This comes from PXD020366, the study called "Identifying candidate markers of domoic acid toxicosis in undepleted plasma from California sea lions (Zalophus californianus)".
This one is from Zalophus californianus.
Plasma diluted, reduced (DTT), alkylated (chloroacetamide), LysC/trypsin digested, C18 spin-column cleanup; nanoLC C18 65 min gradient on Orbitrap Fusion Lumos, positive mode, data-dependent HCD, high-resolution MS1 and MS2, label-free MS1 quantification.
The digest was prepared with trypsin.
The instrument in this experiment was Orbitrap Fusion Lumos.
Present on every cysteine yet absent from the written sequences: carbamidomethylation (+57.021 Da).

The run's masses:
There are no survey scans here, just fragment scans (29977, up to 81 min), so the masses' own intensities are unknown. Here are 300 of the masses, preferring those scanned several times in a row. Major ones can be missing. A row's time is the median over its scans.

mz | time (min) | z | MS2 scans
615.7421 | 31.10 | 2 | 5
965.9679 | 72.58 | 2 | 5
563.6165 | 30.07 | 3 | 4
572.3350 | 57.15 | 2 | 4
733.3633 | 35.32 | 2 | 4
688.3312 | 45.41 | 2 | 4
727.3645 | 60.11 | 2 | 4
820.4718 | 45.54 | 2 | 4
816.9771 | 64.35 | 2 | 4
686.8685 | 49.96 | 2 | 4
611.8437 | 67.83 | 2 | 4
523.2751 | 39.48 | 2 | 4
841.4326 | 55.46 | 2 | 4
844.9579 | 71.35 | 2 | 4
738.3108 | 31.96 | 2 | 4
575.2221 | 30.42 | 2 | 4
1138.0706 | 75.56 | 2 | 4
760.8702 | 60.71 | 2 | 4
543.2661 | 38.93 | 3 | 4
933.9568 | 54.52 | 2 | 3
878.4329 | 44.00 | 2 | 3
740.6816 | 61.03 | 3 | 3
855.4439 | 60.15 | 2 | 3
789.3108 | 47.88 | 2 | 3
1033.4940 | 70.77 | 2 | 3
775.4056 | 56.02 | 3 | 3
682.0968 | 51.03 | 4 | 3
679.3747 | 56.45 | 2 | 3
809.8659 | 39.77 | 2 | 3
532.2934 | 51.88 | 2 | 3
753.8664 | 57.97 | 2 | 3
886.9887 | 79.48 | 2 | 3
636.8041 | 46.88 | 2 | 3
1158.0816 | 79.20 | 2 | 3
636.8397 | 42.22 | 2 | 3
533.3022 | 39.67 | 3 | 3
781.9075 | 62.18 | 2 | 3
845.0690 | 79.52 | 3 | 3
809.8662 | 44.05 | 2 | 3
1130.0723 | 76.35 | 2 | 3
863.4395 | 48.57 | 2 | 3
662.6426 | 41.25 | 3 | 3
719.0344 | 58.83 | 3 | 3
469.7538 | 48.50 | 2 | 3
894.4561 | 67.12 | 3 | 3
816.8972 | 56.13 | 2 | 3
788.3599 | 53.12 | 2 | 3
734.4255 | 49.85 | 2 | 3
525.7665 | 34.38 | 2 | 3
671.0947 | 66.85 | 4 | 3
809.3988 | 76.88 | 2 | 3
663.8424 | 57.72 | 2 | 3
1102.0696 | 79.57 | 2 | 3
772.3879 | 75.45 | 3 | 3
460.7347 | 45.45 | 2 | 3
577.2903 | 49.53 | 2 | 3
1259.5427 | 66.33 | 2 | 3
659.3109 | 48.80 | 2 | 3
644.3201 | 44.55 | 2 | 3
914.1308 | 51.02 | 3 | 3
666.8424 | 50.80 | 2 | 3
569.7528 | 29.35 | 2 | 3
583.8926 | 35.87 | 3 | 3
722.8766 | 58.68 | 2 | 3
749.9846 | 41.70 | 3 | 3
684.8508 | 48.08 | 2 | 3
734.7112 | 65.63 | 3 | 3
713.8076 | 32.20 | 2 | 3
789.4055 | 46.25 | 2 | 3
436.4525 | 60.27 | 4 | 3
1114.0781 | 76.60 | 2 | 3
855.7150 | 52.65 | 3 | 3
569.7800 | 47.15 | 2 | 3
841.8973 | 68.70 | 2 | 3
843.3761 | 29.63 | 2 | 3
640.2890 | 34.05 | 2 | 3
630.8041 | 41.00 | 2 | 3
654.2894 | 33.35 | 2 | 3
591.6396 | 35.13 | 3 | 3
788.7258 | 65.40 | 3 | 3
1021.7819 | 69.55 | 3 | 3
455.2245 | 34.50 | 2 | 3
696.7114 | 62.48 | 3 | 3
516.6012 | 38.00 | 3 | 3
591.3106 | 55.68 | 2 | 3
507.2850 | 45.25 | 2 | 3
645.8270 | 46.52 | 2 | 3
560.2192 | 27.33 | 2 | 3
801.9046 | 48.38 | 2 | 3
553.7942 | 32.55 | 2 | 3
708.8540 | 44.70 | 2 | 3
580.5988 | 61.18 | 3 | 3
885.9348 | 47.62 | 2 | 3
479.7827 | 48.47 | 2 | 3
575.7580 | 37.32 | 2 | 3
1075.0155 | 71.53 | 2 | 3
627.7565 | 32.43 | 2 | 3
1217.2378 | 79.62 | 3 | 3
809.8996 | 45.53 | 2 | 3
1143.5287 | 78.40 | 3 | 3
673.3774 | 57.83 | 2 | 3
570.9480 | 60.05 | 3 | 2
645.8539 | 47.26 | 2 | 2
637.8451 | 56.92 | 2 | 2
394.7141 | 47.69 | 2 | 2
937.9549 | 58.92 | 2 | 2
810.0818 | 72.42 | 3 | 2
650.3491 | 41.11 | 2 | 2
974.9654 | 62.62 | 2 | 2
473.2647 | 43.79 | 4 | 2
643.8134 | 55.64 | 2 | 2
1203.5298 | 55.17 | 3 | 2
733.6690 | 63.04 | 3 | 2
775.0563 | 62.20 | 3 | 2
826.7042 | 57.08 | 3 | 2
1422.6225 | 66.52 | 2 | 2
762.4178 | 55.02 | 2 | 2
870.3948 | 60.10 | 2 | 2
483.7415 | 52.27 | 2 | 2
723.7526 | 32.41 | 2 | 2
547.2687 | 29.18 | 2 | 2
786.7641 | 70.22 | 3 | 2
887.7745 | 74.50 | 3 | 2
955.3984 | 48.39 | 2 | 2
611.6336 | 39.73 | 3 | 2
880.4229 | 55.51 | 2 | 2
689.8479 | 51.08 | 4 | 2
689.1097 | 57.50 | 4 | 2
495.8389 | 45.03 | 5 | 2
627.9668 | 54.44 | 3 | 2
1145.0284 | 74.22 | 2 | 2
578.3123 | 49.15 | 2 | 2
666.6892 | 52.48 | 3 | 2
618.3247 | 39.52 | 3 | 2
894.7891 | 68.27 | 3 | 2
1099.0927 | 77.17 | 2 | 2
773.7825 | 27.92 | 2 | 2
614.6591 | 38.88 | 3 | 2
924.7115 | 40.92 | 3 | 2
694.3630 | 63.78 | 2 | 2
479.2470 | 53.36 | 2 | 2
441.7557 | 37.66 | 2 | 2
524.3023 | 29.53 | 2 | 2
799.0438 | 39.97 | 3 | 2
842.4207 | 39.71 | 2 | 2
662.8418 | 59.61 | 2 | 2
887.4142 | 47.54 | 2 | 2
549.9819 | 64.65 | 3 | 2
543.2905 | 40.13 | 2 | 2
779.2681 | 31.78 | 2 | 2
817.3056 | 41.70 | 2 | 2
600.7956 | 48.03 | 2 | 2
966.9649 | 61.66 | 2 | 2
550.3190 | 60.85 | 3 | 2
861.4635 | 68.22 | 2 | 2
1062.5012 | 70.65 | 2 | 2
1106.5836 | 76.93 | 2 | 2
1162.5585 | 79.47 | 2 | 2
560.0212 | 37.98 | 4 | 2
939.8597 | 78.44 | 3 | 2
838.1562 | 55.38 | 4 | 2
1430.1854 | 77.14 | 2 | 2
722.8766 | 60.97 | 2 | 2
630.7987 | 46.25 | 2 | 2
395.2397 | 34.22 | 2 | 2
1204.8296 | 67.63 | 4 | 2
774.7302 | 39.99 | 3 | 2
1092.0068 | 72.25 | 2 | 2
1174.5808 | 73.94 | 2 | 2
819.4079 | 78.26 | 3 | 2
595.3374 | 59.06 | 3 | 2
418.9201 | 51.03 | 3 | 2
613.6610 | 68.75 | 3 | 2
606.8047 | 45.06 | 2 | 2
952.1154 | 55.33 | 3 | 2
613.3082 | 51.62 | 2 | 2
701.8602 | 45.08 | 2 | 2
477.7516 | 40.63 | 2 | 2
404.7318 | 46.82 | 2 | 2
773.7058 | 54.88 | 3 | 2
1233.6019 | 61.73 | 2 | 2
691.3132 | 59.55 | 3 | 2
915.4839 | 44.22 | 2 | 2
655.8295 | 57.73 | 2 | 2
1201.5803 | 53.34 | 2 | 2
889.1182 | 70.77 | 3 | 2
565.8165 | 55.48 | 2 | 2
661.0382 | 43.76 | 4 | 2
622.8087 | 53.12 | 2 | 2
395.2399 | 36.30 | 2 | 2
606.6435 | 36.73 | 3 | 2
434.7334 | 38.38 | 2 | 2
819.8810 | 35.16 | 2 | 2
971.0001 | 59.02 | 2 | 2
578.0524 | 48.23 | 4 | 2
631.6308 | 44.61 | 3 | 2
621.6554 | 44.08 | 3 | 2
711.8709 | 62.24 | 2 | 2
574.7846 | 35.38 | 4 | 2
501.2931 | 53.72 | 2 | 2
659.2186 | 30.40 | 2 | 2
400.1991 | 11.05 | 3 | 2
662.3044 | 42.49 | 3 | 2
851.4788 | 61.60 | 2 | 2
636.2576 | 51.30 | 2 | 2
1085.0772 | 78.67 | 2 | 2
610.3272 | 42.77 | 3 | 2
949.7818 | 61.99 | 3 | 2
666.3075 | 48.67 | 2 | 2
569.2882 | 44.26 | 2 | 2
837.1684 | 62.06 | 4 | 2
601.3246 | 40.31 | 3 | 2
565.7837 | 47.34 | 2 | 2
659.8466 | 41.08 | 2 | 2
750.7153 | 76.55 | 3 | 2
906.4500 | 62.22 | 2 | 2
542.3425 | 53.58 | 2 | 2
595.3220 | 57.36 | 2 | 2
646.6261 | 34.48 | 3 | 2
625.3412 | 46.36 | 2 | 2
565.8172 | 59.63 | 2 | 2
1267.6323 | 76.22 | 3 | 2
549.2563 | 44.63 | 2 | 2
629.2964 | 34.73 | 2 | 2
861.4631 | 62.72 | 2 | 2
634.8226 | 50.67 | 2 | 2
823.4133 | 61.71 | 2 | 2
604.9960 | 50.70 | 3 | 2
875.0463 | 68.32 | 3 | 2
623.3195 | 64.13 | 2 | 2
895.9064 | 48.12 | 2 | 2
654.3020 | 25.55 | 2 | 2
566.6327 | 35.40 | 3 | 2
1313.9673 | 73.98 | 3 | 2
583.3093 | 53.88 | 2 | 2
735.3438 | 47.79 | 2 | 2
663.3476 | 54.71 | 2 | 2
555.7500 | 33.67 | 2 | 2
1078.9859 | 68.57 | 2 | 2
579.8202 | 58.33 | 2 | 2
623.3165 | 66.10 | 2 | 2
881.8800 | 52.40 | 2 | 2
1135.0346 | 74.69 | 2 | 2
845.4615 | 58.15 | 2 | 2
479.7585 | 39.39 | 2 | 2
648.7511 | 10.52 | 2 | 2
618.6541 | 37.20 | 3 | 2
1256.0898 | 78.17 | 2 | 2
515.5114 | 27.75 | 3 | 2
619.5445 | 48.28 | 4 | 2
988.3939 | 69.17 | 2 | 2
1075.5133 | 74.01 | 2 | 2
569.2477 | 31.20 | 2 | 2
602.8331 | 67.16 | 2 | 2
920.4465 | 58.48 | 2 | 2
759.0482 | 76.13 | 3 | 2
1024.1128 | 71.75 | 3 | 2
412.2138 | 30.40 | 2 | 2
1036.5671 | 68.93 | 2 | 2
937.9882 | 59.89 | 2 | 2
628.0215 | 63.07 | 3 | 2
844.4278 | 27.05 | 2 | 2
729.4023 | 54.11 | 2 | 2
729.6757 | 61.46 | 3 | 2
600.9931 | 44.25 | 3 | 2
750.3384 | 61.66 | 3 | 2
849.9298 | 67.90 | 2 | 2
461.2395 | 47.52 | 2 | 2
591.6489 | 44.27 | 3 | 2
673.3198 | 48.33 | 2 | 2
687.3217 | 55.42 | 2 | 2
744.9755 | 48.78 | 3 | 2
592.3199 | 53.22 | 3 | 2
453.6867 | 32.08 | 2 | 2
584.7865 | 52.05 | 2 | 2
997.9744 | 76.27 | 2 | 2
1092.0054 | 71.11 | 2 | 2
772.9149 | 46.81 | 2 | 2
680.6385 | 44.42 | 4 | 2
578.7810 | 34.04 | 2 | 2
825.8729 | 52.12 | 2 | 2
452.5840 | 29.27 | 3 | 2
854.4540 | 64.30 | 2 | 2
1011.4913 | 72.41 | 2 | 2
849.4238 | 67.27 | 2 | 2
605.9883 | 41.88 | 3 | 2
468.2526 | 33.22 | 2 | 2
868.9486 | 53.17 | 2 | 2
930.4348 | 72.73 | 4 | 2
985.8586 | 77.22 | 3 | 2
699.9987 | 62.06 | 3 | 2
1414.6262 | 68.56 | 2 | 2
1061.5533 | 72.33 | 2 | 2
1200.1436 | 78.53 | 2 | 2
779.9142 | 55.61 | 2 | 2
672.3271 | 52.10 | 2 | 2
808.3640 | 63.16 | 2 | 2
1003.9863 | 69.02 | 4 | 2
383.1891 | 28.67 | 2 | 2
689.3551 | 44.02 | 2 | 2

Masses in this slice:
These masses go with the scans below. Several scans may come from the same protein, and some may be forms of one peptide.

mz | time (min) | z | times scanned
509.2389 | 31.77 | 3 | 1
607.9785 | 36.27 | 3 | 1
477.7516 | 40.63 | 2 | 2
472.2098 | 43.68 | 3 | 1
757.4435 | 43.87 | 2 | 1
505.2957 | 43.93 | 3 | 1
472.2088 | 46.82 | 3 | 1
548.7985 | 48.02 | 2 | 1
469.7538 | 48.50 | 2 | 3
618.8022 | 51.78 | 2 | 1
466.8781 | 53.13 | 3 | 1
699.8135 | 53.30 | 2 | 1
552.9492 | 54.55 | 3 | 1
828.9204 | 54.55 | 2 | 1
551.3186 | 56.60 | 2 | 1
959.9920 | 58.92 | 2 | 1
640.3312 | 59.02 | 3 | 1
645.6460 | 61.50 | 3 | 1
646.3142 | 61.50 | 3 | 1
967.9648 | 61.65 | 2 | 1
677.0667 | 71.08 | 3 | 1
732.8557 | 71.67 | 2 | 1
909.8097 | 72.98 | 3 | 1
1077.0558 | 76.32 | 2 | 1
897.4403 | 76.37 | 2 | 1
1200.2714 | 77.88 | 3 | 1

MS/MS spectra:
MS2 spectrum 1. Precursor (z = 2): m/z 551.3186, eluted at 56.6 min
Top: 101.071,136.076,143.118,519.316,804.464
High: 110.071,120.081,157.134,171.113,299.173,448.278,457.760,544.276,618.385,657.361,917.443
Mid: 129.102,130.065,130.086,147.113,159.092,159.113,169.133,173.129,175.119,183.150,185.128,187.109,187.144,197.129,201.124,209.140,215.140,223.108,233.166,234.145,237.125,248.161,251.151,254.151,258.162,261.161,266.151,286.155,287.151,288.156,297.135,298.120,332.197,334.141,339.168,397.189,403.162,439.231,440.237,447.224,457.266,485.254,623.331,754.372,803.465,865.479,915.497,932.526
Identified fragments: 101.071 (immonium Q), 120.081 (immonium F), 129.102 (y1-H2O), 130.086 (y1-NH3), 147.113 (y1), 157.134 (a2), 185.128 (b2), 187.109 (y2-NH3), 332.197 (b3), 447.224 (y4), 544.276 (y5), 657.361 (y6)
Best match: AIFILPDQGK (very likely)

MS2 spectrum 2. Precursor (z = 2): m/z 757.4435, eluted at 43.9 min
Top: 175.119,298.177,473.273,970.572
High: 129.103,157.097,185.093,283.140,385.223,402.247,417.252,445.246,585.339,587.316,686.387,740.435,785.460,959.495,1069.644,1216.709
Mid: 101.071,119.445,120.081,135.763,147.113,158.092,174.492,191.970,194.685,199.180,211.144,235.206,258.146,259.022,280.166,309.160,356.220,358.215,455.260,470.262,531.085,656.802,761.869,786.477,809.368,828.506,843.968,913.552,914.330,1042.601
Identified fragments: 101.071 (immonium Q), 120.081 (immonium F), 129.103 (y1-H2O), 147.113 (y1), 157.097 (a2), 185.093 (b2), 211.144 (internal PL), 258.146 (y2-NH3), 280.166 (b3-H2O), 298.177 (b3), 358.215 (internal PLF), 417.252 (a4), 445.246 (b4), 455.260 (y4-H2O), 473.273 (y4), 587.316 (y5), 686.387 (y6), 785.460 (y7), 828.506 (b8), 913.552 (y8), 970.572 (y9), 1069.644 (y10), 1216.709 (y11)
Best match: SPLFVGKVVNPTQK (near certain)

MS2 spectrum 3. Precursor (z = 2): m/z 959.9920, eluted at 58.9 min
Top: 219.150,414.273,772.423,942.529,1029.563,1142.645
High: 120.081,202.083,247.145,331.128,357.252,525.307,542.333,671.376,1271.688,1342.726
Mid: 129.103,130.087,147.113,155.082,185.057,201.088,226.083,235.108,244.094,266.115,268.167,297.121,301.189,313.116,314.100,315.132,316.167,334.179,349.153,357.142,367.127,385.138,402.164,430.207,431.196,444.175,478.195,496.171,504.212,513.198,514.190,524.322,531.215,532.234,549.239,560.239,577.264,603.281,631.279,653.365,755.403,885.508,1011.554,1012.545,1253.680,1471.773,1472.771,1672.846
Identified fragments: 120.081 (immonium F), 129.103 (y1-H2O), 130.087 (y1-NH3), 147.113 (y1), 155.082 (internal GP), 201.088 (internal EA), 202.083 (internal SN), 219.150 (a2), 226.083 (internal NE-H2O), 235.108 (internal FS), 244.094 (internal NE), 247.145 (b2), 268.167 (internal GPL), 297.121 (internal NEA-H2O), 313.116 (internal SNE-H2O), 315.132 (internal NEA), 316.167 (b3-H2O), 331.128 (internal SNE), 334.179 (b3), 349.153 (internal FSN), 357.252 (y3), 402.164 (internal SNEA), 414.273 (y4), 430.207 (b4-H2O), 431.196 (b4-NH3), 444.175 (internal NEAE), 478.195 (internal FSNE), 525.307 (y5-NH3), 542.333 (y5), 560.239 (b5-NH3), 577.264 (b5), 631.279 (b6-NH3), 653.365 (y6-H2O), 671.376 (y6), 755.403 (y7-NH3), 772.423 (y7), 885.508 (y8), 942.529 (y9), 1011.554 (y10-H2O), 1012.545 (y10-NH3), 1029.563 (y10), 1142.645 (y11), 1253.680 (y12-H2O), 1271.688 (y12), 1342.726 (y13), 1471.773 (y14), 1472.771 (y14 13C), 1672.846 (y16)
Best match: VFSNEAELSGITEQGPLK (near certain)

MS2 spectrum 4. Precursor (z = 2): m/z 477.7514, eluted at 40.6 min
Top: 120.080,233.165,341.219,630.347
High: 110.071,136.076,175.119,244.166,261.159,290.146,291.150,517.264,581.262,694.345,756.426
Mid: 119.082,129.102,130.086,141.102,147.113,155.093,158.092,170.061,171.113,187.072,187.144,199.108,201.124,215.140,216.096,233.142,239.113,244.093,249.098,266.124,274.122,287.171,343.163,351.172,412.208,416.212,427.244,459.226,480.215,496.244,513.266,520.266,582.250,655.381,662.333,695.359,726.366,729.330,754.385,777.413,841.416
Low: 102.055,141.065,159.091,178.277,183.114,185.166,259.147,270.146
Identified fragments: 102.055 (immonium E), 120.080 (immonium F), 129.102 (y1-H2O), 130.086 (y1-NH3), 147.113 (y1), 233.165 (a2), 261.159 (b2), 287.171 (y3-CH4SO), 351.172 (y3), 412.208 (y7-H2O++), 480.215 (y4), 517.264 (y5-CH4SO), 581.262 (y5), 630.347 (y6-CH4SO), 694.345 (y6), 777.413 (y7-CH4SO), 841.416 (y7)
Best match: LFITEGM[+15.9949]K (near certain)

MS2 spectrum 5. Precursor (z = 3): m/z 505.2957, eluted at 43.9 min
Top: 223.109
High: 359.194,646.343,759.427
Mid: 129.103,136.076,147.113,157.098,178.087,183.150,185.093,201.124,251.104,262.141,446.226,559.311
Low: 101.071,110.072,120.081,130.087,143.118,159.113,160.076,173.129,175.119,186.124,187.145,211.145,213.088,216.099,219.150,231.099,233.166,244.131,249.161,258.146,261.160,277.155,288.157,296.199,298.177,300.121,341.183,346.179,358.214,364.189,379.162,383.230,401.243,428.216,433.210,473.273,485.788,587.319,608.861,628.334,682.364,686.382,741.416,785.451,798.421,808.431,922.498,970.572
The same neutral mass as scan 2, in a different charge state and at about the same time. The peaks in common include that scan's b2, b3, y1, y4, y5, y6, y7 and y9.
Identified fragments: 101.071 (immonium Q), 120.081 (immonium F), 129.103 (y1-H2O), 130.087 (y1-NH3), 147.113 (y1), 157.098 (a2), 185.093 (b2), 258.146 (y2-NH3), 298.177 (b3), 358.214 (y3-H2O), 359.194 (y3-NH3), 473.273 (y4), 485.788 (y9++), 587.319 (y5), 608.861 (y11++), 686.382 (y6), 785.451 (y7), 970.572 (y9)
Best match: SPLFVGKVVNPTQK (near certain)

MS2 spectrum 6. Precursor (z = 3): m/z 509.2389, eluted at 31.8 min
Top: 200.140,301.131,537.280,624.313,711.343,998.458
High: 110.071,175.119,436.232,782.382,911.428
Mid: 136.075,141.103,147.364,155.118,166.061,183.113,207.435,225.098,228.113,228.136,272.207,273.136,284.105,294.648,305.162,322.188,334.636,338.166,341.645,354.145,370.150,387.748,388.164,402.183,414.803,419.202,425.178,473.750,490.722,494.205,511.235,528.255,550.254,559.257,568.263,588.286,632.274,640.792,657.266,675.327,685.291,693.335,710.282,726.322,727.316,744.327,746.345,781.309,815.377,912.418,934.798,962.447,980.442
Identified fragments: 110.071 (immonium H), 136.075 (immonium Y), 175.119 (y1), 200.140 (a2), 225.098 (internal HS), 228.136 (b2), 273.136 (internal YH-CO), 301.131 (internal YH), 305.162 (y2-NH3), 322.188 (y2), 354.145 (internal HSE), 370.150 (internal YHS-H2O), 388.164 (internal YHS), 419.202 (y3-NH3), 425.178 (internal HSEA), 436.232 (y3), 490.722 (y9-H2O++), 511.235 (b4-NH3), 528.255 (b4), 537.280 (y4), 559.257 (y10-H2O++), 568.263 (y10++), 624.313 (y5), 640.792 (y11-H2O++), 693.335 (y6-H2O), 711.343 (y6), 726.322 (b6-H2O), 727.316 (b6-NH3), 744.327 (b6), 782.382 (y7), 815.377 (b7), 911.428 (y8), 980.442 (y9-H2O), 998.458 (y9)
Best match: NLYHSEASSTNFR (near certain)

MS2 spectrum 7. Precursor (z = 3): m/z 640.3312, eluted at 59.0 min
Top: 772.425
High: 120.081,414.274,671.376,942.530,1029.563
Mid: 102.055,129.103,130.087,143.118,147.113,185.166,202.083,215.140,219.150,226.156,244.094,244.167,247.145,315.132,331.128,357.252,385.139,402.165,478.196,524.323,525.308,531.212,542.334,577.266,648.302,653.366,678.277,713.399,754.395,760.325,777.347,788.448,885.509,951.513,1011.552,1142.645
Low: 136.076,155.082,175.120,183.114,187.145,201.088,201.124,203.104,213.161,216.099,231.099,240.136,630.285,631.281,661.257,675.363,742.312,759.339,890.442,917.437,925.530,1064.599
The same neutral mass as scan 3, at another charge and at about the same time. Recurring here: that scan's y4, y5, y6, y7, y8, y9, y10 and y11.
Identified fragments: 102.055 (immonium E), 120.081 (immonium F), 129.103 (y1-H2O), 130.087 (y1-NH3), 147.113 (y1), 155.082 (internal GP), 183.114 (internal LS-H2O), 187.145 (internal IT-CO), 201.088 (internal EA), 201.124 (internal LS), 202.083 (internal SN), 203.104 (internal TE-CO), 215.140 (internal IT), 216.099 (internal NE-CO), 219.150 (a2), 231.099 (internal TE), 244.094 (internal NE), 247.145 (b2), 315.132 (internal NEA), 331.128 (internal SNE), 357.252 (y3), 402.165 (internal SNEA), 414.274 (y4), 478.196 (internal FSNE), 525.308 (y5-NH3), 542.334 (y5), 577.266 (b5), 631.281 (b6-NH3), 648.302 (b6), 653.366 (y6-H2O), 671.376 (y6), 759.339 (b7-H2O), 760.325 (b7-NH3), 772.425 (y7), 777.347 (b7), 885.509 (y8), 942.530 (y9), 1011.552 (y10-H2O), 1029.563 (y10), 1142.645 (y11)
Best match: VFSNEAELSGITEQGPLK (near certain)

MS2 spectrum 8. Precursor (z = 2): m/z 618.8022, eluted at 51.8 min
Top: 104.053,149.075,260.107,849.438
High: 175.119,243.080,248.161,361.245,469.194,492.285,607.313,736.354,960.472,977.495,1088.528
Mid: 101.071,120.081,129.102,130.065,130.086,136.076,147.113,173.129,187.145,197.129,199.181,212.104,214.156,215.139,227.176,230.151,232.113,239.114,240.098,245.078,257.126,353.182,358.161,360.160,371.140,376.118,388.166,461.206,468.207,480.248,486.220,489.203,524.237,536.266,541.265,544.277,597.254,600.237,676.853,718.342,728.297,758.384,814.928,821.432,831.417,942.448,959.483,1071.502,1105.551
Identified fragments: 101.071 (immonium Q), 104.053 (immonium M), 129.102 (y1-H2O), 130.086 (y1-NH3), 147.113 (y1), 187.145 (internal LT-CO), 197.129 (internal LT-H2O), 215.139 (internal LT), 230.151 (y2-H2O), 232.113 (a2), 243.080 (b2-NH3), 245.078 (internal ED), 248.161 (y2), 257.126 (internal QQ), 260.107 (b2), 358.161 (internal LED), 360.160 (internal DML), 361.245 (y3), 371.140 (b3-NH3), 376.118 (internal EDM), 388.166 (b3), 461.206 (internal DMLT), 480.248 (y8-H2O++), 486.220 (internal QLED), 489.203 (internal LEDM), 492.285 (y4), 544.277 (y9-H2O++), 607.313 (y5), 718.342 (y6-H2O), 728.297 (b6-NH3), 736.354 (y6), 849.438 (y7), 959.483 (y8-H2O), 960.472 (y8-NH3), 977.495 (y8), 1088.528 (y9-NH3), 1105.551 (y9)
Best match: MQQLEDMLTK (near certain)

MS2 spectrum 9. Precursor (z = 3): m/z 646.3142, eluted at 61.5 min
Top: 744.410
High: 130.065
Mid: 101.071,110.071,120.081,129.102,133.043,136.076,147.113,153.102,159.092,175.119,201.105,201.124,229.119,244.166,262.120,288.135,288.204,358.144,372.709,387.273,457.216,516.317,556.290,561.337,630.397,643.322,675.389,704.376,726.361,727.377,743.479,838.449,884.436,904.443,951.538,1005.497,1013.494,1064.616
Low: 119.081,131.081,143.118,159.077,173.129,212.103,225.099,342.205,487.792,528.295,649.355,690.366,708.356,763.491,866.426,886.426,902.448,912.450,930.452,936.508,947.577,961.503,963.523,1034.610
Identified fragments: 110.071 (immonium H), 120.081 (immonium F), 131.081 (a2), 133.043 (immonium C(cam)), 159.077 (b2), 159.092 (immonium W), 175.119 (y1), 201.124 (internal EV-CO), 225.099 (internal HS), 229.119 (internal EV), 288.135 (b3-H2O), 288.204 (y2), 342.205 (internal EVL), 358.144 (internal PME), 372.709 (y6++), 387.273 (y3), 457.216 (internal PMEV), 516.317 (y4), 528.295 (a5), 556.290 (b5), 643.322 (b6), 726.361 (b7-H2O), 744.410 (y6), 886.426 (y7-H2O), 904.443 (y7), 930.452 (b8), 1005.497 (y8), 1013.494 (b9-H2O)
Best match: GTFIHSTWTCPMEVLR picked at isotope +2 (near certain)

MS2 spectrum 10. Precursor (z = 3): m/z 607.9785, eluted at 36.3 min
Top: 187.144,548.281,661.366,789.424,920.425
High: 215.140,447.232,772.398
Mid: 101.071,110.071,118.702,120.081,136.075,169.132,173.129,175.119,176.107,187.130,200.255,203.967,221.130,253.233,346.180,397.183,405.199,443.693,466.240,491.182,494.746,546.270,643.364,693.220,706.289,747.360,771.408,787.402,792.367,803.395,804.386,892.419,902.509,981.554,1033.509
Identified fragments: 101.071 (immonium Q), 110.071 (immonium H), 175.119 (y1), 187.144 (a2), 215.140 (b2), 447.232 (y4), 466.240 (b4), 546.270 (b5-NH3), 548.281 (y5), 661.366 (y6), 771.408 (y7-H2O), 772.398 (y7-NH3), 789.424 (y7), 792.367 (b7), 902.509 (y8), 920.425 (b8), 1033.509 (b9)
Best match: TLNHPDNQLQLTTGNR (near certain)

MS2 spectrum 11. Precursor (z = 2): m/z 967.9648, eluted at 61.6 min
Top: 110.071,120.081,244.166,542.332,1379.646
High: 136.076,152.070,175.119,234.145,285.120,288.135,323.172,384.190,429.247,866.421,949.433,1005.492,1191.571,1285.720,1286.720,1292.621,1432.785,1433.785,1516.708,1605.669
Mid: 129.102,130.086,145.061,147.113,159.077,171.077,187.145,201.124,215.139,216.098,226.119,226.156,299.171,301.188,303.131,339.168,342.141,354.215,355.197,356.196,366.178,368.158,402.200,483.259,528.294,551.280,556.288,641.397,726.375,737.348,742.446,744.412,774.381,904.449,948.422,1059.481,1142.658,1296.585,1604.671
Identified fragments: 110.071 (immonium H), 120.081 (immonium F), 159.077 (b2), 175.119 (y1), 288.135 (b3-H2O), 528.294 (a5), 556.288 (b5), 744.412 (y6), 904.449 (y7), 1005.492 (y8), 1191.571 (y9), 1292.621 (y10), 1379.646 (y11), 1516.708 (y12)
Best match: GTFIHSTWTCPMEVLR (near certain)

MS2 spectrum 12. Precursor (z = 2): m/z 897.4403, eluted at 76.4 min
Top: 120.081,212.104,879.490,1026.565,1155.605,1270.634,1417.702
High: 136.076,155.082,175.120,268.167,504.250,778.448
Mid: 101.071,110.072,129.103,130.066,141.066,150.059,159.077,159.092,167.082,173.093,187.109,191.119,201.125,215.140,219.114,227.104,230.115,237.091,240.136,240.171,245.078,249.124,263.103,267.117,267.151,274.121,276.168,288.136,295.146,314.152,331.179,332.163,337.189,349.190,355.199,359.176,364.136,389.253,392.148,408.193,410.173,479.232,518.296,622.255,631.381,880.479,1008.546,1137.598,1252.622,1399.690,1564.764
Identified fragments: 120.081 (immonium F), 141.066 (b2-H2O), 155.082 (internal TA-H2O), 159.077 (b2), 173.093 (internal TA), 175.120 (y1), 191.119 (internal AF-CO), 212.104 (b3-H2O), 215.140 (internal LT), 219.114 (internal AF), 230.115 (b3), 245.078 (internal DE), 249.124 (internal FT), 263.103 (internal FD), 267.151 (internal FF-CO), 276.168 (y2), 295.146 (internal FF), 359.176 (b4-H2O), 389.253 (y3), 392.148 (internal FDE), 410.173 (internal FFD), 518.296 (y4), 631.381 (y5), 778.448 (y6), 879.490 (y7), 1008.546 (y8-H2O), 1026.565 (y8), 1137.598 (y9-H2O), 1155.605 (y9), 1252.622 (y10-H2O), 1270.634 (y10), 1399.690 (y11-H2O), 1417.702 (y11), 1564.764 (y12)
Best match: GTAFFDEFTFLELTR (near certain)

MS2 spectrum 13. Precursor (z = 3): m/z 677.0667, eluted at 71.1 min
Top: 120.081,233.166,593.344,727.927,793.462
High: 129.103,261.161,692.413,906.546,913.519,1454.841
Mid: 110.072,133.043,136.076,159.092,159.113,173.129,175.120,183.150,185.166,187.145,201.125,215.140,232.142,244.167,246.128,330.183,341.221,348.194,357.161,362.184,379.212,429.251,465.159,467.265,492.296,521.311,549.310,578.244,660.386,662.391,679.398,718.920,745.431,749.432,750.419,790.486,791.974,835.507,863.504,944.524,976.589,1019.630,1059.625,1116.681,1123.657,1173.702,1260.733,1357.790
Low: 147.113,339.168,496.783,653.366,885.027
Identified fragments: 120.081 (immonium F), 173.129 (internal TV-CO), 175.120 (y1), 187.145 (internal LT-CO), 201.125 (internal TV), 215.140 (internal LT), 232.142 (y2), 233.166 (a2), 261.161 (b2), 330.183 (b3-H2O), 339.168 (internal PPSG), 348.194 (b3), 362.184 (y3-NH3), 379.212 (y3), 429.251 (b4-H2O), 492.296 (y4), 496.783 (b10-H2O++), 549.310 (internal PPSGPL), 593.344 (y5), 679.398 (y13++), 692.413 (y6), 727.927 (y14++), 791.974 (y15++), 793.462 (y7), 885.027 (y17++), 906.546 (y8), 913.519 (b9), 1019.630 (y9), 1116.681 (y10), 1123.657 (b11), 1173.702 (y11), 1260.733 (y12), 1357.790 (y13), 1454.841 (y14)
Best match: LFSVKPPSGPLLTVTLFGR (near certain)

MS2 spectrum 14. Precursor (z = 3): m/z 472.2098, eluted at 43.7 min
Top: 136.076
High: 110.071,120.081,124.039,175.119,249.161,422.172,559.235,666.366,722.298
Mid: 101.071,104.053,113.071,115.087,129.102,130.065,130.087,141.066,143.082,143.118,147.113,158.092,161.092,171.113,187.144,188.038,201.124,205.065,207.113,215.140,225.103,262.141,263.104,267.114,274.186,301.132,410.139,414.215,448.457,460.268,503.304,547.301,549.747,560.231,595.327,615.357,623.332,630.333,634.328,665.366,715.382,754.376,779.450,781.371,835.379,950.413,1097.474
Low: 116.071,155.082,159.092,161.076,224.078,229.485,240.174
Identified fragments: 104.053 (immonium M), 110.071 (immonium H), 120.081 (immonium F), 129.102 (y1-H2O), 130.087 (y1-NH3), 136.076 (immonium Y), 143.118 (a2), 147.113 (y1), 171.113 (b2), 205.065 (internal GM[+15.9949]), 262.141 (y2), 263.104 (internal FD), 301.132 (internal YH), 410.139 (internal M[+15.9949]FD), 414.215 (internal IYH), 422.172 (y3), 559.235 (y4), 722.298 (y5), 835.379 (y6), 950.413 (y7), 1097.474 (y8)
Best match: LGM[+15.9949]FDIYHCDK (near certain)

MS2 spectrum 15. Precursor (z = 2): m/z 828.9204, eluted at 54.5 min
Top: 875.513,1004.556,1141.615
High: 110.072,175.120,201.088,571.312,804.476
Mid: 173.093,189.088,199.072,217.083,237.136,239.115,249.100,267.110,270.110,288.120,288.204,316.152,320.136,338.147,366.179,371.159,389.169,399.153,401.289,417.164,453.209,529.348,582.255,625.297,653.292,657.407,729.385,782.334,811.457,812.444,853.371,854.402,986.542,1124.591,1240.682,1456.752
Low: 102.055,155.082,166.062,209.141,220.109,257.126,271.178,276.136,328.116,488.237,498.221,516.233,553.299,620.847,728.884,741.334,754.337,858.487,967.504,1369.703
Identified fragments: 102.055 (immonium E), 110.072 (immonium H), 173.093 (a2), 175.120 (y1), 189.088 (internal ES-CO), 199.072 (internal ES-H2O), 201.088 (b2), 209.141 (internal VH-CO), 217.083 (internal ES), 237.136 (internal VH), 239.115 (internal HE-CO), 249.100 (internal HE-H2O), 257.126 (internal QQ), 267.110 (internal HE), 270.110 (b3-H2O), 271.178 (y2-NH3), 276.136 (internal FQ), 288.120 (b3), 288.204 (y2), 316.152 (internal SEV), 320.136 (internal HEA-H2O), 338.147 (internal HEA), 366.179 (internal EVH), 389.169 (a4), 399.153 (b4-H2O), 401.289 (y3), 417.164 (b4), 453.209 (internal SEVH), 488.237 (a5), 498.221 (b5-H2O), 516.233 (b5), 529.348 (y4), 571.312 (y9++), 620.847 (y10++), 625.297 (a6), 653.292 (b6), 657.407 (y5), 728.884 (y12++), 729.385 (y12++ 13C), 754.337 (a7), 782.334 (b7), 804.476 (y6), 853.371 (b8), 858.487 (y7-NH3), 875.513 (y7), 986.542 (y8-H2O), 1004.556 (y8), 1124.591 (y9-NH3), 1141.615 (y9), 1240.682 (y10), 1456.752 (y12)
Best match: AESEVHEAFQQLLR (near certain)

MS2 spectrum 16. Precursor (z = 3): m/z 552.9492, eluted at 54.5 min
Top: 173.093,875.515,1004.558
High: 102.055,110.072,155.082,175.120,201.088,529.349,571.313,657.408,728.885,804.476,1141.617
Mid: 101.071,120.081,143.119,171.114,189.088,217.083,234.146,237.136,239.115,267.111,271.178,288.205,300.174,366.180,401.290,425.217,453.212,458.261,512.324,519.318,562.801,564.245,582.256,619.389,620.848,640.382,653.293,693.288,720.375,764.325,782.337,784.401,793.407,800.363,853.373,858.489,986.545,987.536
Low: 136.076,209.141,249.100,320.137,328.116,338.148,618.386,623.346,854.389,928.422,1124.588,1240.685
Same neutral mass as scan 15, at another charge and at about the same time. Recurring here: scan 15's y6, y7, y8, y9, y9++, y10, y10++ and y12++.
Identified fragments: 101.071 (immonium Q), 102.055 (immonium E), 110.072 (immonium H), 120.081 (immonium F), 173.093 (a2), 175.120 (y1), 189.088 (internal ES-CO), 201.088 (b2), 209.141 (internal VH-CO), 217.083 (internal ES), 237.136 (internal VH), 239.115 (internal HE-CO), 249.100 (internal HE-H2O), 267.111 (internal HE), 271.178 (y2-NH3), 288.205 (y2), 320.137 (internal HEA-H2O), 338.148 (internal HEA), 366.180 (internal EVH), 401.290 (y3), 453.212 (internal SEVH), 512.324 (y4-NH3), 529.349 (y4), 562.801 (y9-NH3++), 571.313 (y9++), 620.848 (y10++), 640.382 (y5-NH3), 653.293 (b6), 657.408 (y5), 720.375 (y12-NH3++), 728.885 (y12++), 764.325 (b7-H2O), 782.337 (b7), 784.401 (y13-H2O++), 793.407 (y13++), 804.476 (y6), 853.373 (b8), 858.489 (y7-NH3), 875.515 (y7), 986.545 (y8-H2O), 987.536 (y8-NH3), 1004.558 (y8), 1124.588 (y9-NH3), 1141.617 (y9), 1240.685 (y10)
Best match: AESEVHEAFQQLLR (near certain)

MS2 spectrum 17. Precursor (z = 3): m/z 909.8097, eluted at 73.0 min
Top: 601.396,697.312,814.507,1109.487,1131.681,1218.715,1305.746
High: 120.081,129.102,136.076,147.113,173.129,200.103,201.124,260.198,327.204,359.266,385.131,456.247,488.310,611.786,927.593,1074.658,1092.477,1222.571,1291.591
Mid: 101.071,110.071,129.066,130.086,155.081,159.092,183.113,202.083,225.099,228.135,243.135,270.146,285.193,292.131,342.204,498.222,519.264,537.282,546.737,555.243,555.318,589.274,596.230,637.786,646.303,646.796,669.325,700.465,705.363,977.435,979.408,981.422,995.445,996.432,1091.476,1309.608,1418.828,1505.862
Identified fragments: 101.071 (a2), 110.071 (immonium H), 120.081 (immonium F), 129.066 (b2), 129.102 (y1-H2O), 130.086 (y1-NH3), 147.113 (y1), 173.129 (internal IS-CO), 183.113 (internal IS-H2O), 200.103 (b3), 201.124 (internal IS), 202.083 (internal NS), 225.099 (internal SH), 228.135 (internal NL), 243.135 (internal LE), 260.198 (y2), 292.131 (internal SGF), 327.204 (internal LNV), 342.204 (internal VLE), 359.266 (y3), 385.131 (internal SHC), 456.247 (internal NVLE), 488.310 (y4), 498.222 (b10++), 519.264 (b6-H2O), 537.282 (b6), 546.737 (b11-NH3++), 555.243 (b11++), 601.396 (y5), 611.786 (b12++), 646.303 (b13-H2O++), 646.796 (b13-NH3++), 697.312 (b7), 700.465 (y6), 814.507 (y7), 927.593 (y8), 977.435 (b10-H2O), 995.445 (b10), 1074.658 (y9), 1091.476 (b11-H2O), 1109.487 (b11), 1131.681 (y10), 1218.715 (y11), 1222.571 (b12), 1291.591 (b13-H2O), 1305.746 (y12), 1309.608 (b13), 1418.828 (y13), 1505.862 (y14)
Best match: GAAISHCPNSNLSLSSGFLNVLEVLK (near certain)

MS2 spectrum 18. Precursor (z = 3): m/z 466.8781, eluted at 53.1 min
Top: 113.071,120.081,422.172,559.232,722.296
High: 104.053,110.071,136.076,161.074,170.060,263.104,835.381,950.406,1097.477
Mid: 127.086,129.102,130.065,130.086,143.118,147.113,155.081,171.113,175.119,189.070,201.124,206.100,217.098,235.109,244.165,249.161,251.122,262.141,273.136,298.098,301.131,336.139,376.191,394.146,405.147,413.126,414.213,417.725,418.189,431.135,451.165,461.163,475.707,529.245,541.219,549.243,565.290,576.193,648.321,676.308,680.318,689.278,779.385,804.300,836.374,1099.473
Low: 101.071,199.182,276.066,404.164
Compared with scan 14, the neutral mass is about 16.00 Da lighter. Shared peaks include scan 14's y1, y2, y3, y4, y5, y6, y7 and y8.
Identified fragments: 104.053 (immonium M), 110.071 (immonium H), 120.081 (immonium F), 129.102 (y1-H2O), 130.086 (y1-NH3), 136.076 (immonium Y), 143.118 (a2), 147.113 (y1), 161.074 (internal GM-CO), 171.113 (b2), 189.070 (internal GM), 235.109 (internal FD-CO), 262.141 (y2), 263.104 (internal FD), 273.136 (internal YH-CO), 276.066 (internal CD), 298.098 (internal HC), 301.131 (internal YH), 336.139 (internal GMF), 376.191 (internal FDI), 394.146 (internal MFD), 404.164 (y3-H2O), 405.147 (y3-NH3), 413.126 (internal HCD), 414.213 (internal IYH), 418.189 (y6++), 422.172 (y3), 451.165 (internal GMFD), 461.163 (internal YHC), 475.707 (y7++), 529.245 (internal DIYH), 541.219 (y4-H2O), 549.243 (y8++), 559.232 (y4), 576.193 (internal YHCD), 722.296 (y5), 835.381 (y6), 950.406 (y7), 1097.477 (y8)
Best match: LGMFDIYHCDK (near certain)

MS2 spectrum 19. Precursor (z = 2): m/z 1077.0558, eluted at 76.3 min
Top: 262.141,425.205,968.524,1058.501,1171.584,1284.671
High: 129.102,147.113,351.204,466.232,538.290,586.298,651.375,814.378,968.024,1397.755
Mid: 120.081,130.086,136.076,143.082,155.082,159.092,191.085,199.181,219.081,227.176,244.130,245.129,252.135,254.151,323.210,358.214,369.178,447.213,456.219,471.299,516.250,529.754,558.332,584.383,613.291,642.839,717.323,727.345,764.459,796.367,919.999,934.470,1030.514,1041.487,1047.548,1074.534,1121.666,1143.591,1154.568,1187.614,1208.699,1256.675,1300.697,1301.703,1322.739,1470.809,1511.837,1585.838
Identified fragments: 120.081 (immonium F), 129.102 (y1-H2O), 130.086 (y1-NH3), 136.076 (immonium Y), 147.113 (y1), 191.085 (a2), 219.081 (b2), 244.130 (y2-H2O), 252.135 (internal PPG), 254.151 (internal PGV), 262.141 (y2), 351.204 (internal PPGV), 358.214 (internal PFL), 369.178 (internal PGVD), 425.205 (y3), 466.232 (internal PPGVD), 471.299 (internal PFLI), 516.250 (internal PGVDF), 538.290 (y4), 584.383 (internal PFLII), 651.375 (y5), 764.459 (y6), 968.024 (y17++), 968.524 (y17++ 13C), 1121.666 (y9), 1208.699 (y10), 1322.739 (y11)
Best match: SMPPGVDFNSPFLIIIYDK (near certain)

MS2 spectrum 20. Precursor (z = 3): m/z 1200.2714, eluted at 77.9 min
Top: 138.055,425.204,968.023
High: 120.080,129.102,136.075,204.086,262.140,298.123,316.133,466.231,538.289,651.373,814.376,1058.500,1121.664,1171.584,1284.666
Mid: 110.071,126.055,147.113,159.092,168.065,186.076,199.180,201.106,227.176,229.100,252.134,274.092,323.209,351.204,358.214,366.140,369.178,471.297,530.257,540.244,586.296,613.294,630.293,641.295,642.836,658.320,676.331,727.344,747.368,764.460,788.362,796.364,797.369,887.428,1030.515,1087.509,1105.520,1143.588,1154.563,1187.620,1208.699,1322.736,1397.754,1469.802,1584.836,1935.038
Relative to scan 19, the neutral mass is about 1445.70 Da heavier. Recurring here: that scan's y3, y4, y5, y6, y9, y10, y11 and y17++.
Identified fragments: 120.080 (immonium F), 129.102 (y1-H2O), 136.075 (immonium Y), 147.113 (y1), 252.134 (internal PPG), 262.140 (y2), 298.123 (internal PMS-H2O), 316.133 (internal PMS), 351.204 (internal PPGV), 358.214 (internal PFL), 369.178 (internal PGVD), 425.204 (y3), 466.231 (internal PPGVD), 471.297 (internal PFLI), 538.289 (y4), 540.244 (b7-H2O), 630.293 (internal PGVDFN), 641.295 (b8-H2O), 651.373 (y5), 764.460 (y6), 788.362 (b9-H2O), 887.428 (b10-H2O), 968.023 (y17++), 1087.509 (b12-H2O), 1105.520 (b12), 1121.664 (y9), 1208.699 (y10), 1322.736 (y11), 1469.802 (y12), 1584.836 (y13), 1935.038 (y17)
Best match: GTEAAGATFVEAIPMSMPPGVDFNSPFLIIIYDK (very likely)

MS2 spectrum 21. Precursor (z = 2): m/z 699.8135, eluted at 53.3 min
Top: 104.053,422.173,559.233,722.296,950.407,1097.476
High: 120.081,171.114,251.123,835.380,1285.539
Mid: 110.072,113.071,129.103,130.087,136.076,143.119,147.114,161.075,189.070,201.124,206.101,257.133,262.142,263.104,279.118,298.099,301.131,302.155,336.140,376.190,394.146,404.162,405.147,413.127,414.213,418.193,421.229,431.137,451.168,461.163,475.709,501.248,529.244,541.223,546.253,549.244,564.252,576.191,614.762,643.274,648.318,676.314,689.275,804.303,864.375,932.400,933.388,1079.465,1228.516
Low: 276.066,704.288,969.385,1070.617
The same neutral mass as scan 18, in a different charge state and at about the same time. Recurring here: scan 18's y4, y5, y6, y6++, y7, y7++, y8 and y8++.
Identified fragments: 104.053 (immonium M), 110.072 (immonium H), 120.081 (immonium F), 129.103 (y1-H2O), 130.087 (y1-NH3), 136.076 (immonium Y), 143.119 (a2), 147.114 (y1), 161.075 (internal GM-CO), 171.114 (b2), 189.070 (internal GM), 251.123 (internal MF-CO), 262.142 (y2), 263.104 (internal FD), 276.066 (internal CD), 279.118 (internal MF), 298.099 (internal HC), 301.131 (internal YH), 302.155 (b3), 336.140 (internal GMF), 376.190 (internal FDI), 394.146 (internal MFD), 404.162 (y3-H2O), 405.147 (y3-NH3), 413.127 (internal HCD), 414.213 (internal IYH), 418.193 (y6++), 422.173 (y3), 451.168 (internal GMFD), 461.163 (internal YHC), 475.709 (y7++), 529.244 (internal DIYH), 541.223 (y4-H2O), 549.244 (y8++), 559.233 (y4), 564.252 (b5), 576.191 (internal YHCD), 614.762 (y9++), 643.274 (y10++), 704.288 (y5-H2O), 722.296 (y5), 835.380 (y6), 932.400 (y7-H2O), 933.388 (y7-NH3), 950.407 (y7), 1079.465 (y8-H2O), 1097.476 (y8), 1228.516 (y9), 1285.539 (y10)
Best match: LGMFDIYHCDK (near certain)

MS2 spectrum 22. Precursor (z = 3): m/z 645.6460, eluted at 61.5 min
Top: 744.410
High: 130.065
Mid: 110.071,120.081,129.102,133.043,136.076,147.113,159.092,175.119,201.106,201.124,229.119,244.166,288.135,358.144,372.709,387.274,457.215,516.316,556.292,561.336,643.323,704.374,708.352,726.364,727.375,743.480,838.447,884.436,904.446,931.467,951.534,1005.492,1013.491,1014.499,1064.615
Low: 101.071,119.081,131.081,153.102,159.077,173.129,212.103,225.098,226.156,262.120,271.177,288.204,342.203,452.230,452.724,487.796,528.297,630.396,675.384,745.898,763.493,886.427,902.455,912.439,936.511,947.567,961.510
The same neutral mass as scan 11, in a different charge state and at about the same time. Recurring here: scan 11's b2, b5, y1, y6, y7 and y8.
Identified fragments: 110.071 (immonium H), 120.081 (immonium F), 131.081 (a2), 133.043 (immonium C(cam)), 159.077 (b2), 159.092 (immonium W), 175.119 (y1), 201.124 (internal EV-CO), 225.098 (internal HS), 229.119 (internal EV), 271.177 (y2-NH3), 288.135 (b3-H2O), 288.204 (y2), 342.203 (internal EVL), 358.144 (internal PME), 372.709 (y6++), 387.274 (y3), 452.724 (y7++), 457.215 (internal PMEV), 516.316 (y4), 528.297 (a5), 556.292 (b5), 643.323 (b6), 726.364 (b7-H2O), 744.410 (y6), 886.427 (y7-H2O), 904.446 (y7), 912.439 (b8-H2O), 1005.492 (y8), 1013.491 (b9-H2O), 1014.499 (b9-H2O 13C)
Best match: GTFIHSTWTCPMEVLR (near certain)

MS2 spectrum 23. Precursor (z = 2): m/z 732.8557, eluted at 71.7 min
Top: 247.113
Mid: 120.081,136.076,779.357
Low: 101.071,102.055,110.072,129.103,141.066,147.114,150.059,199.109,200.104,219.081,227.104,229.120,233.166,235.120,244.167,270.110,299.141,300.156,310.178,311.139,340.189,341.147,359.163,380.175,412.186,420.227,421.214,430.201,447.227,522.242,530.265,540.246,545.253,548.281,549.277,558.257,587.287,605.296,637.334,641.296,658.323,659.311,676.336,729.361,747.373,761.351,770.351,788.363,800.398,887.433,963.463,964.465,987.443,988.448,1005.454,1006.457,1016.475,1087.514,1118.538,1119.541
Identified fragments: 102.055 (immonium E), 120.081 (immonium F), 141.066 (b2-H2O), 150.059 (y1), 200.104 (internal AAG), 229.120 (internal VE), 247.113 (y2), 270.110 (b3-H2O), 341.147 (b4-H2O), 359.163 (b4), 412.186 (b5-H2O), 430.201 (b5), 447.227 (internal FVEA), 530.265 (a7), 540.246 (b7-H2O), 558.257 (b7), 641.296 (b8-H2O), 659.311 (b8), 788.363 (b9-H2O), 887.433 (b10-H2O), 1016.475 (b11-H2O), 1087.514 (b12-H2O)
Best match: GTEAAGATFVEAIPM (very likely)

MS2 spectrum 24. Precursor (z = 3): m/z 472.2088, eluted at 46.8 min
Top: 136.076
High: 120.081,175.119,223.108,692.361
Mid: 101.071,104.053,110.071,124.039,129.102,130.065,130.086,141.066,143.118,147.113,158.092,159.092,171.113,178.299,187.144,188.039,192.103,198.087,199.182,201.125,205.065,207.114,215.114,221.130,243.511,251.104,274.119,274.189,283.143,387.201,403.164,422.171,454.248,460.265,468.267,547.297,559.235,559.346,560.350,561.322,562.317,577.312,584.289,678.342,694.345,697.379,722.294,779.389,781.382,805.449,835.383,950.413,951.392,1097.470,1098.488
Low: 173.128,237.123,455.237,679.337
Same precursor as scan 14, but 3 min later. Recurring here: scan 14's b2, y1, y3, y4, y5, y6, y7 and y8.
Identified fragments: 104.053 (immonium M), 110.071 (immonium H), 120.081 (immonium F), 129.102 (y1-H2O), 130.086 (y1-NH3), 136.076 (immonium Y), 143.118 (a2), 147.113 (y1), 171.113 (b2), 422.171 (y3), 559.235 (y4), 722.294 (y5), 835.383 (y6), 950.413 (y7), 1097.470 (y8)
Best match: LGM[+15.9949]FDIYHCDK (near certain)

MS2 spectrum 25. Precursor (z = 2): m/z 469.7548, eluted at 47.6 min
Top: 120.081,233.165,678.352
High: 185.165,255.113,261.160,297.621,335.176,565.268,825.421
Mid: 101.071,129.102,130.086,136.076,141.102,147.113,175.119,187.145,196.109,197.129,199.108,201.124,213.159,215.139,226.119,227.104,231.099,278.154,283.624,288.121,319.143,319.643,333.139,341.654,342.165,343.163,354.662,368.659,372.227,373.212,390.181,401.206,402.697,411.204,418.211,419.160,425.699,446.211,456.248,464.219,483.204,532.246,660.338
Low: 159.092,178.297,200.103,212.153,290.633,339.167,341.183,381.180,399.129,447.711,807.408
Compared with scan 4, this peptide measures about 15.99 Da lighter. The peaks in common include scan 4's b2 and y1. Moved by the same mass: scan 4's y3 to 335.176, y4 to 464.219, y5 to 565.268, y6 to 678.352, y7 to 825.421.
Identified fragments: 120.081 (immonium F), 129.102 (y1-H2O), 130.086 (y1-NH3), 147.113 (y1), 187.145 (internal IT-CO), 197.129 (internal IT-H2O), 215.139 (internal IT), 231.099 (internal TE), 233.165 (a2), 261.160 (b2), 278.154 (y2), 288.121 (internal TEG), 335.176 (y3), 401.206 (internal ITEG), 419.160 (internal TEGM), 446.211 (y4-H2O), 464.219 (y4), 565.268 (y5), 660.338 (y6-H2O), 678.352 (y6), 807.408 (y7-H2O), 825.421 (y7)
Best match: LFITEGMK (near certain)

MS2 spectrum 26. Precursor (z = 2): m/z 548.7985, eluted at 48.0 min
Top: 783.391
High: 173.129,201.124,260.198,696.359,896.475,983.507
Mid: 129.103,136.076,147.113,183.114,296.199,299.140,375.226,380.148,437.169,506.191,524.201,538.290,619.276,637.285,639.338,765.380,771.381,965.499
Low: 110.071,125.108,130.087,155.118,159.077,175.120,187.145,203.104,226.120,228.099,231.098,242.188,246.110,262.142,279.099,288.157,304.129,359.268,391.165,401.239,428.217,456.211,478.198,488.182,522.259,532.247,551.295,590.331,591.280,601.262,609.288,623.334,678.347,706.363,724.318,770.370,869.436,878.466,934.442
Identified fragments: 129.103 (y1-H2O), 130.087 (y1-NH3), 136.076 (immonium Y), 147.113 (y1), 159.077 (internal GT), 173.129 (a2), 183.114 (b2-H2O), 201.124 (b2), 228.099 (internal SGT-H2O), 242.188 (y2-H2O), 246.110 (internal SGT), 260.198 (y2), 279.099 (internal YD), 288.157 (internal SIS), 296.199 (b3-H2O), 375.226 (y3), 380.148 (internal TYD), 401.239 (b4), 437.169 (internal GTYD), 538.290 (y4), 639.338 (y5), 678.347 (y6-H2O), 696.359 (y6), 765.380 (y7-H2O), 783.391 (y7), 878.466 (y8-H2O), 896.475 (y8), 965.499 (y9-H2O), 983.507 (y9)
Best match: LSISGTYDLK (near certain)

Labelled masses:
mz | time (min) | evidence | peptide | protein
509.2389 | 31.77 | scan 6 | NLYHSEASSTNFR | Alpha-1-antitrypsin (A0A6P9FKJ0)
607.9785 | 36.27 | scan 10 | TLNHPDNQLQLTTGNR | Alpha-1-antitrypsin (A0A6P9FKJ0)
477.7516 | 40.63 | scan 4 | LFITEGM[+15.9949]K | Alpha-1-antitrypsin (A0A6P9FKJ0)
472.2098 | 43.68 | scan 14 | LGM[+15.9949]FDIYHCDK | Alpha-1-antitrypsin (A0A6P9FKJ0)
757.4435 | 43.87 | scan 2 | SPLFVGKVVNPTQK | Alpha-1-antitrypsin (A0A6P9FKJ0)
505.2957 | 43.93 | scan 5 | SPLFVGKVVNPTQK | Alpha-1-antitrypsin (A0A6P9FKJ0)
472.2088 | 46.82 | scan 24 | LGM[+15.9949]FDIYHCDK | Alpha-1-antitrypsin (A0A6P9FKJ0)
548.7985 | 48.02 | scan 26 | LSISGTYDLK | Alpha-1-antitrypsin (A0A6P9FKJ0)
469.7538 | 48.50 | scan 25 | LFITEGMK | Alpha-1-antitrypsin (A0A6P9FKJ0)
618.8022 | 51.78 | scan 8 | MQQLEDMLTK | Alpha-1-antitrypsin (A0A6P9FKJ0)
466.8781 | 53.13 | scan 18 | LGMFDIYHCDK | Alpha-1-antitrypsin (A0A6P9FKJ0)
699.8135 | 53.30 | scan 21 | LGMFDIYHCDK | Alpha-1-antitrypsin (A0A6P9FKJ0)
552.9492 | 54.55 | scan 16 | AESEVHEAFQQLLR | Alpha-1-antitrypsin (A0A6P9FKJ0)
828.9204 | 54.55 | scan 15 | AESEVHEAFQQLLR | Alpha-1-antitrypsin (A0A6P9FKJ0)
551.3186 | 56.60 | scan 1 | AIFILPDQGK | Alpha-1-antitrypsin (A0A6P9FKJ0)
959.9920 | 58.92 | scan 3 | VFSNEAELSGITEQGPLK | Alpha-1-antitrypsin (A0A6P9FKJ0)
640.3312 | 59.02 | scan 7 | VFSNEAELSGITEQGPLK | Alpha-1-antitrypsin (A0A6P9FKJ0)
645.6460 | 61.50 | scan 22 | GTFIHSTWTCPMEVLR | GDA
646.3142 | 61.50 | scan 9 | GTFIHSTWTCPMEVLR picked at isotope +2 | GDA
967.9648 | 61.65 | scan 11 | GTFIHSTWTCPMEVLR | GDA
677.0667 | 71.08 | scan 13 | LFSVKPPSGPLLTVTLFGR | Pantetheinase (A0A6J2DS03)
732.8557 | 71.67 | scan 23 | GTEAAGATFVEAIPM | Alpha-1-antitrypsin (A0A6P9FKJ0)
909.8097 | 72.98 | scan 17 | GAAISHCPNSNLSLSSGFLNVLEVLK | GDA
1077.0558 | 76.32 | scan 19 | SMPPGVDFNSPFLIIIYDK | Alpha-1-antitrypsin (A0A6P9FKJ0)
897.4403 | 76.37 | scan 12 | GTAFFDEFTFLELTR | Pantetheinase (A0A6J2DS03)
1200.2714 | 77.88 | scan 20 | GTEAAGATFVEAIPMSMPPGVDFNSPFLIIIYDK | Alpha-1-antitrypsin (A0A6P9FKJ0)

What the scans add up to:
- Scans 1, 2, 3, 4, 5, 6, 7, 8, 10, 14, 15, 16, 18, 19, 20, 21, 23, 24, 25 and 26: 13 peptides of Alpha-1-antitrypsin (LOC113909083, A0A6P9FKJ0). These scans cover residues 115-152, 163-175, 251-261, 277-296, 318-327, 338-355, 371-404 and 408-421 of its 421 residues.
- Scans 9, 11, 17 and 22: 2 peptides of Guanine deaminase (GDA, A0A6J2EP59). These scans cover residues 15-30 and 295-320 of its 454 residues.
- Scans 12 and 13: 2 peptides of Pantetheinase (LOC113927558, A0A6J2DS03). These scans cover residues 335-349 and 460-478 of its 494 residues.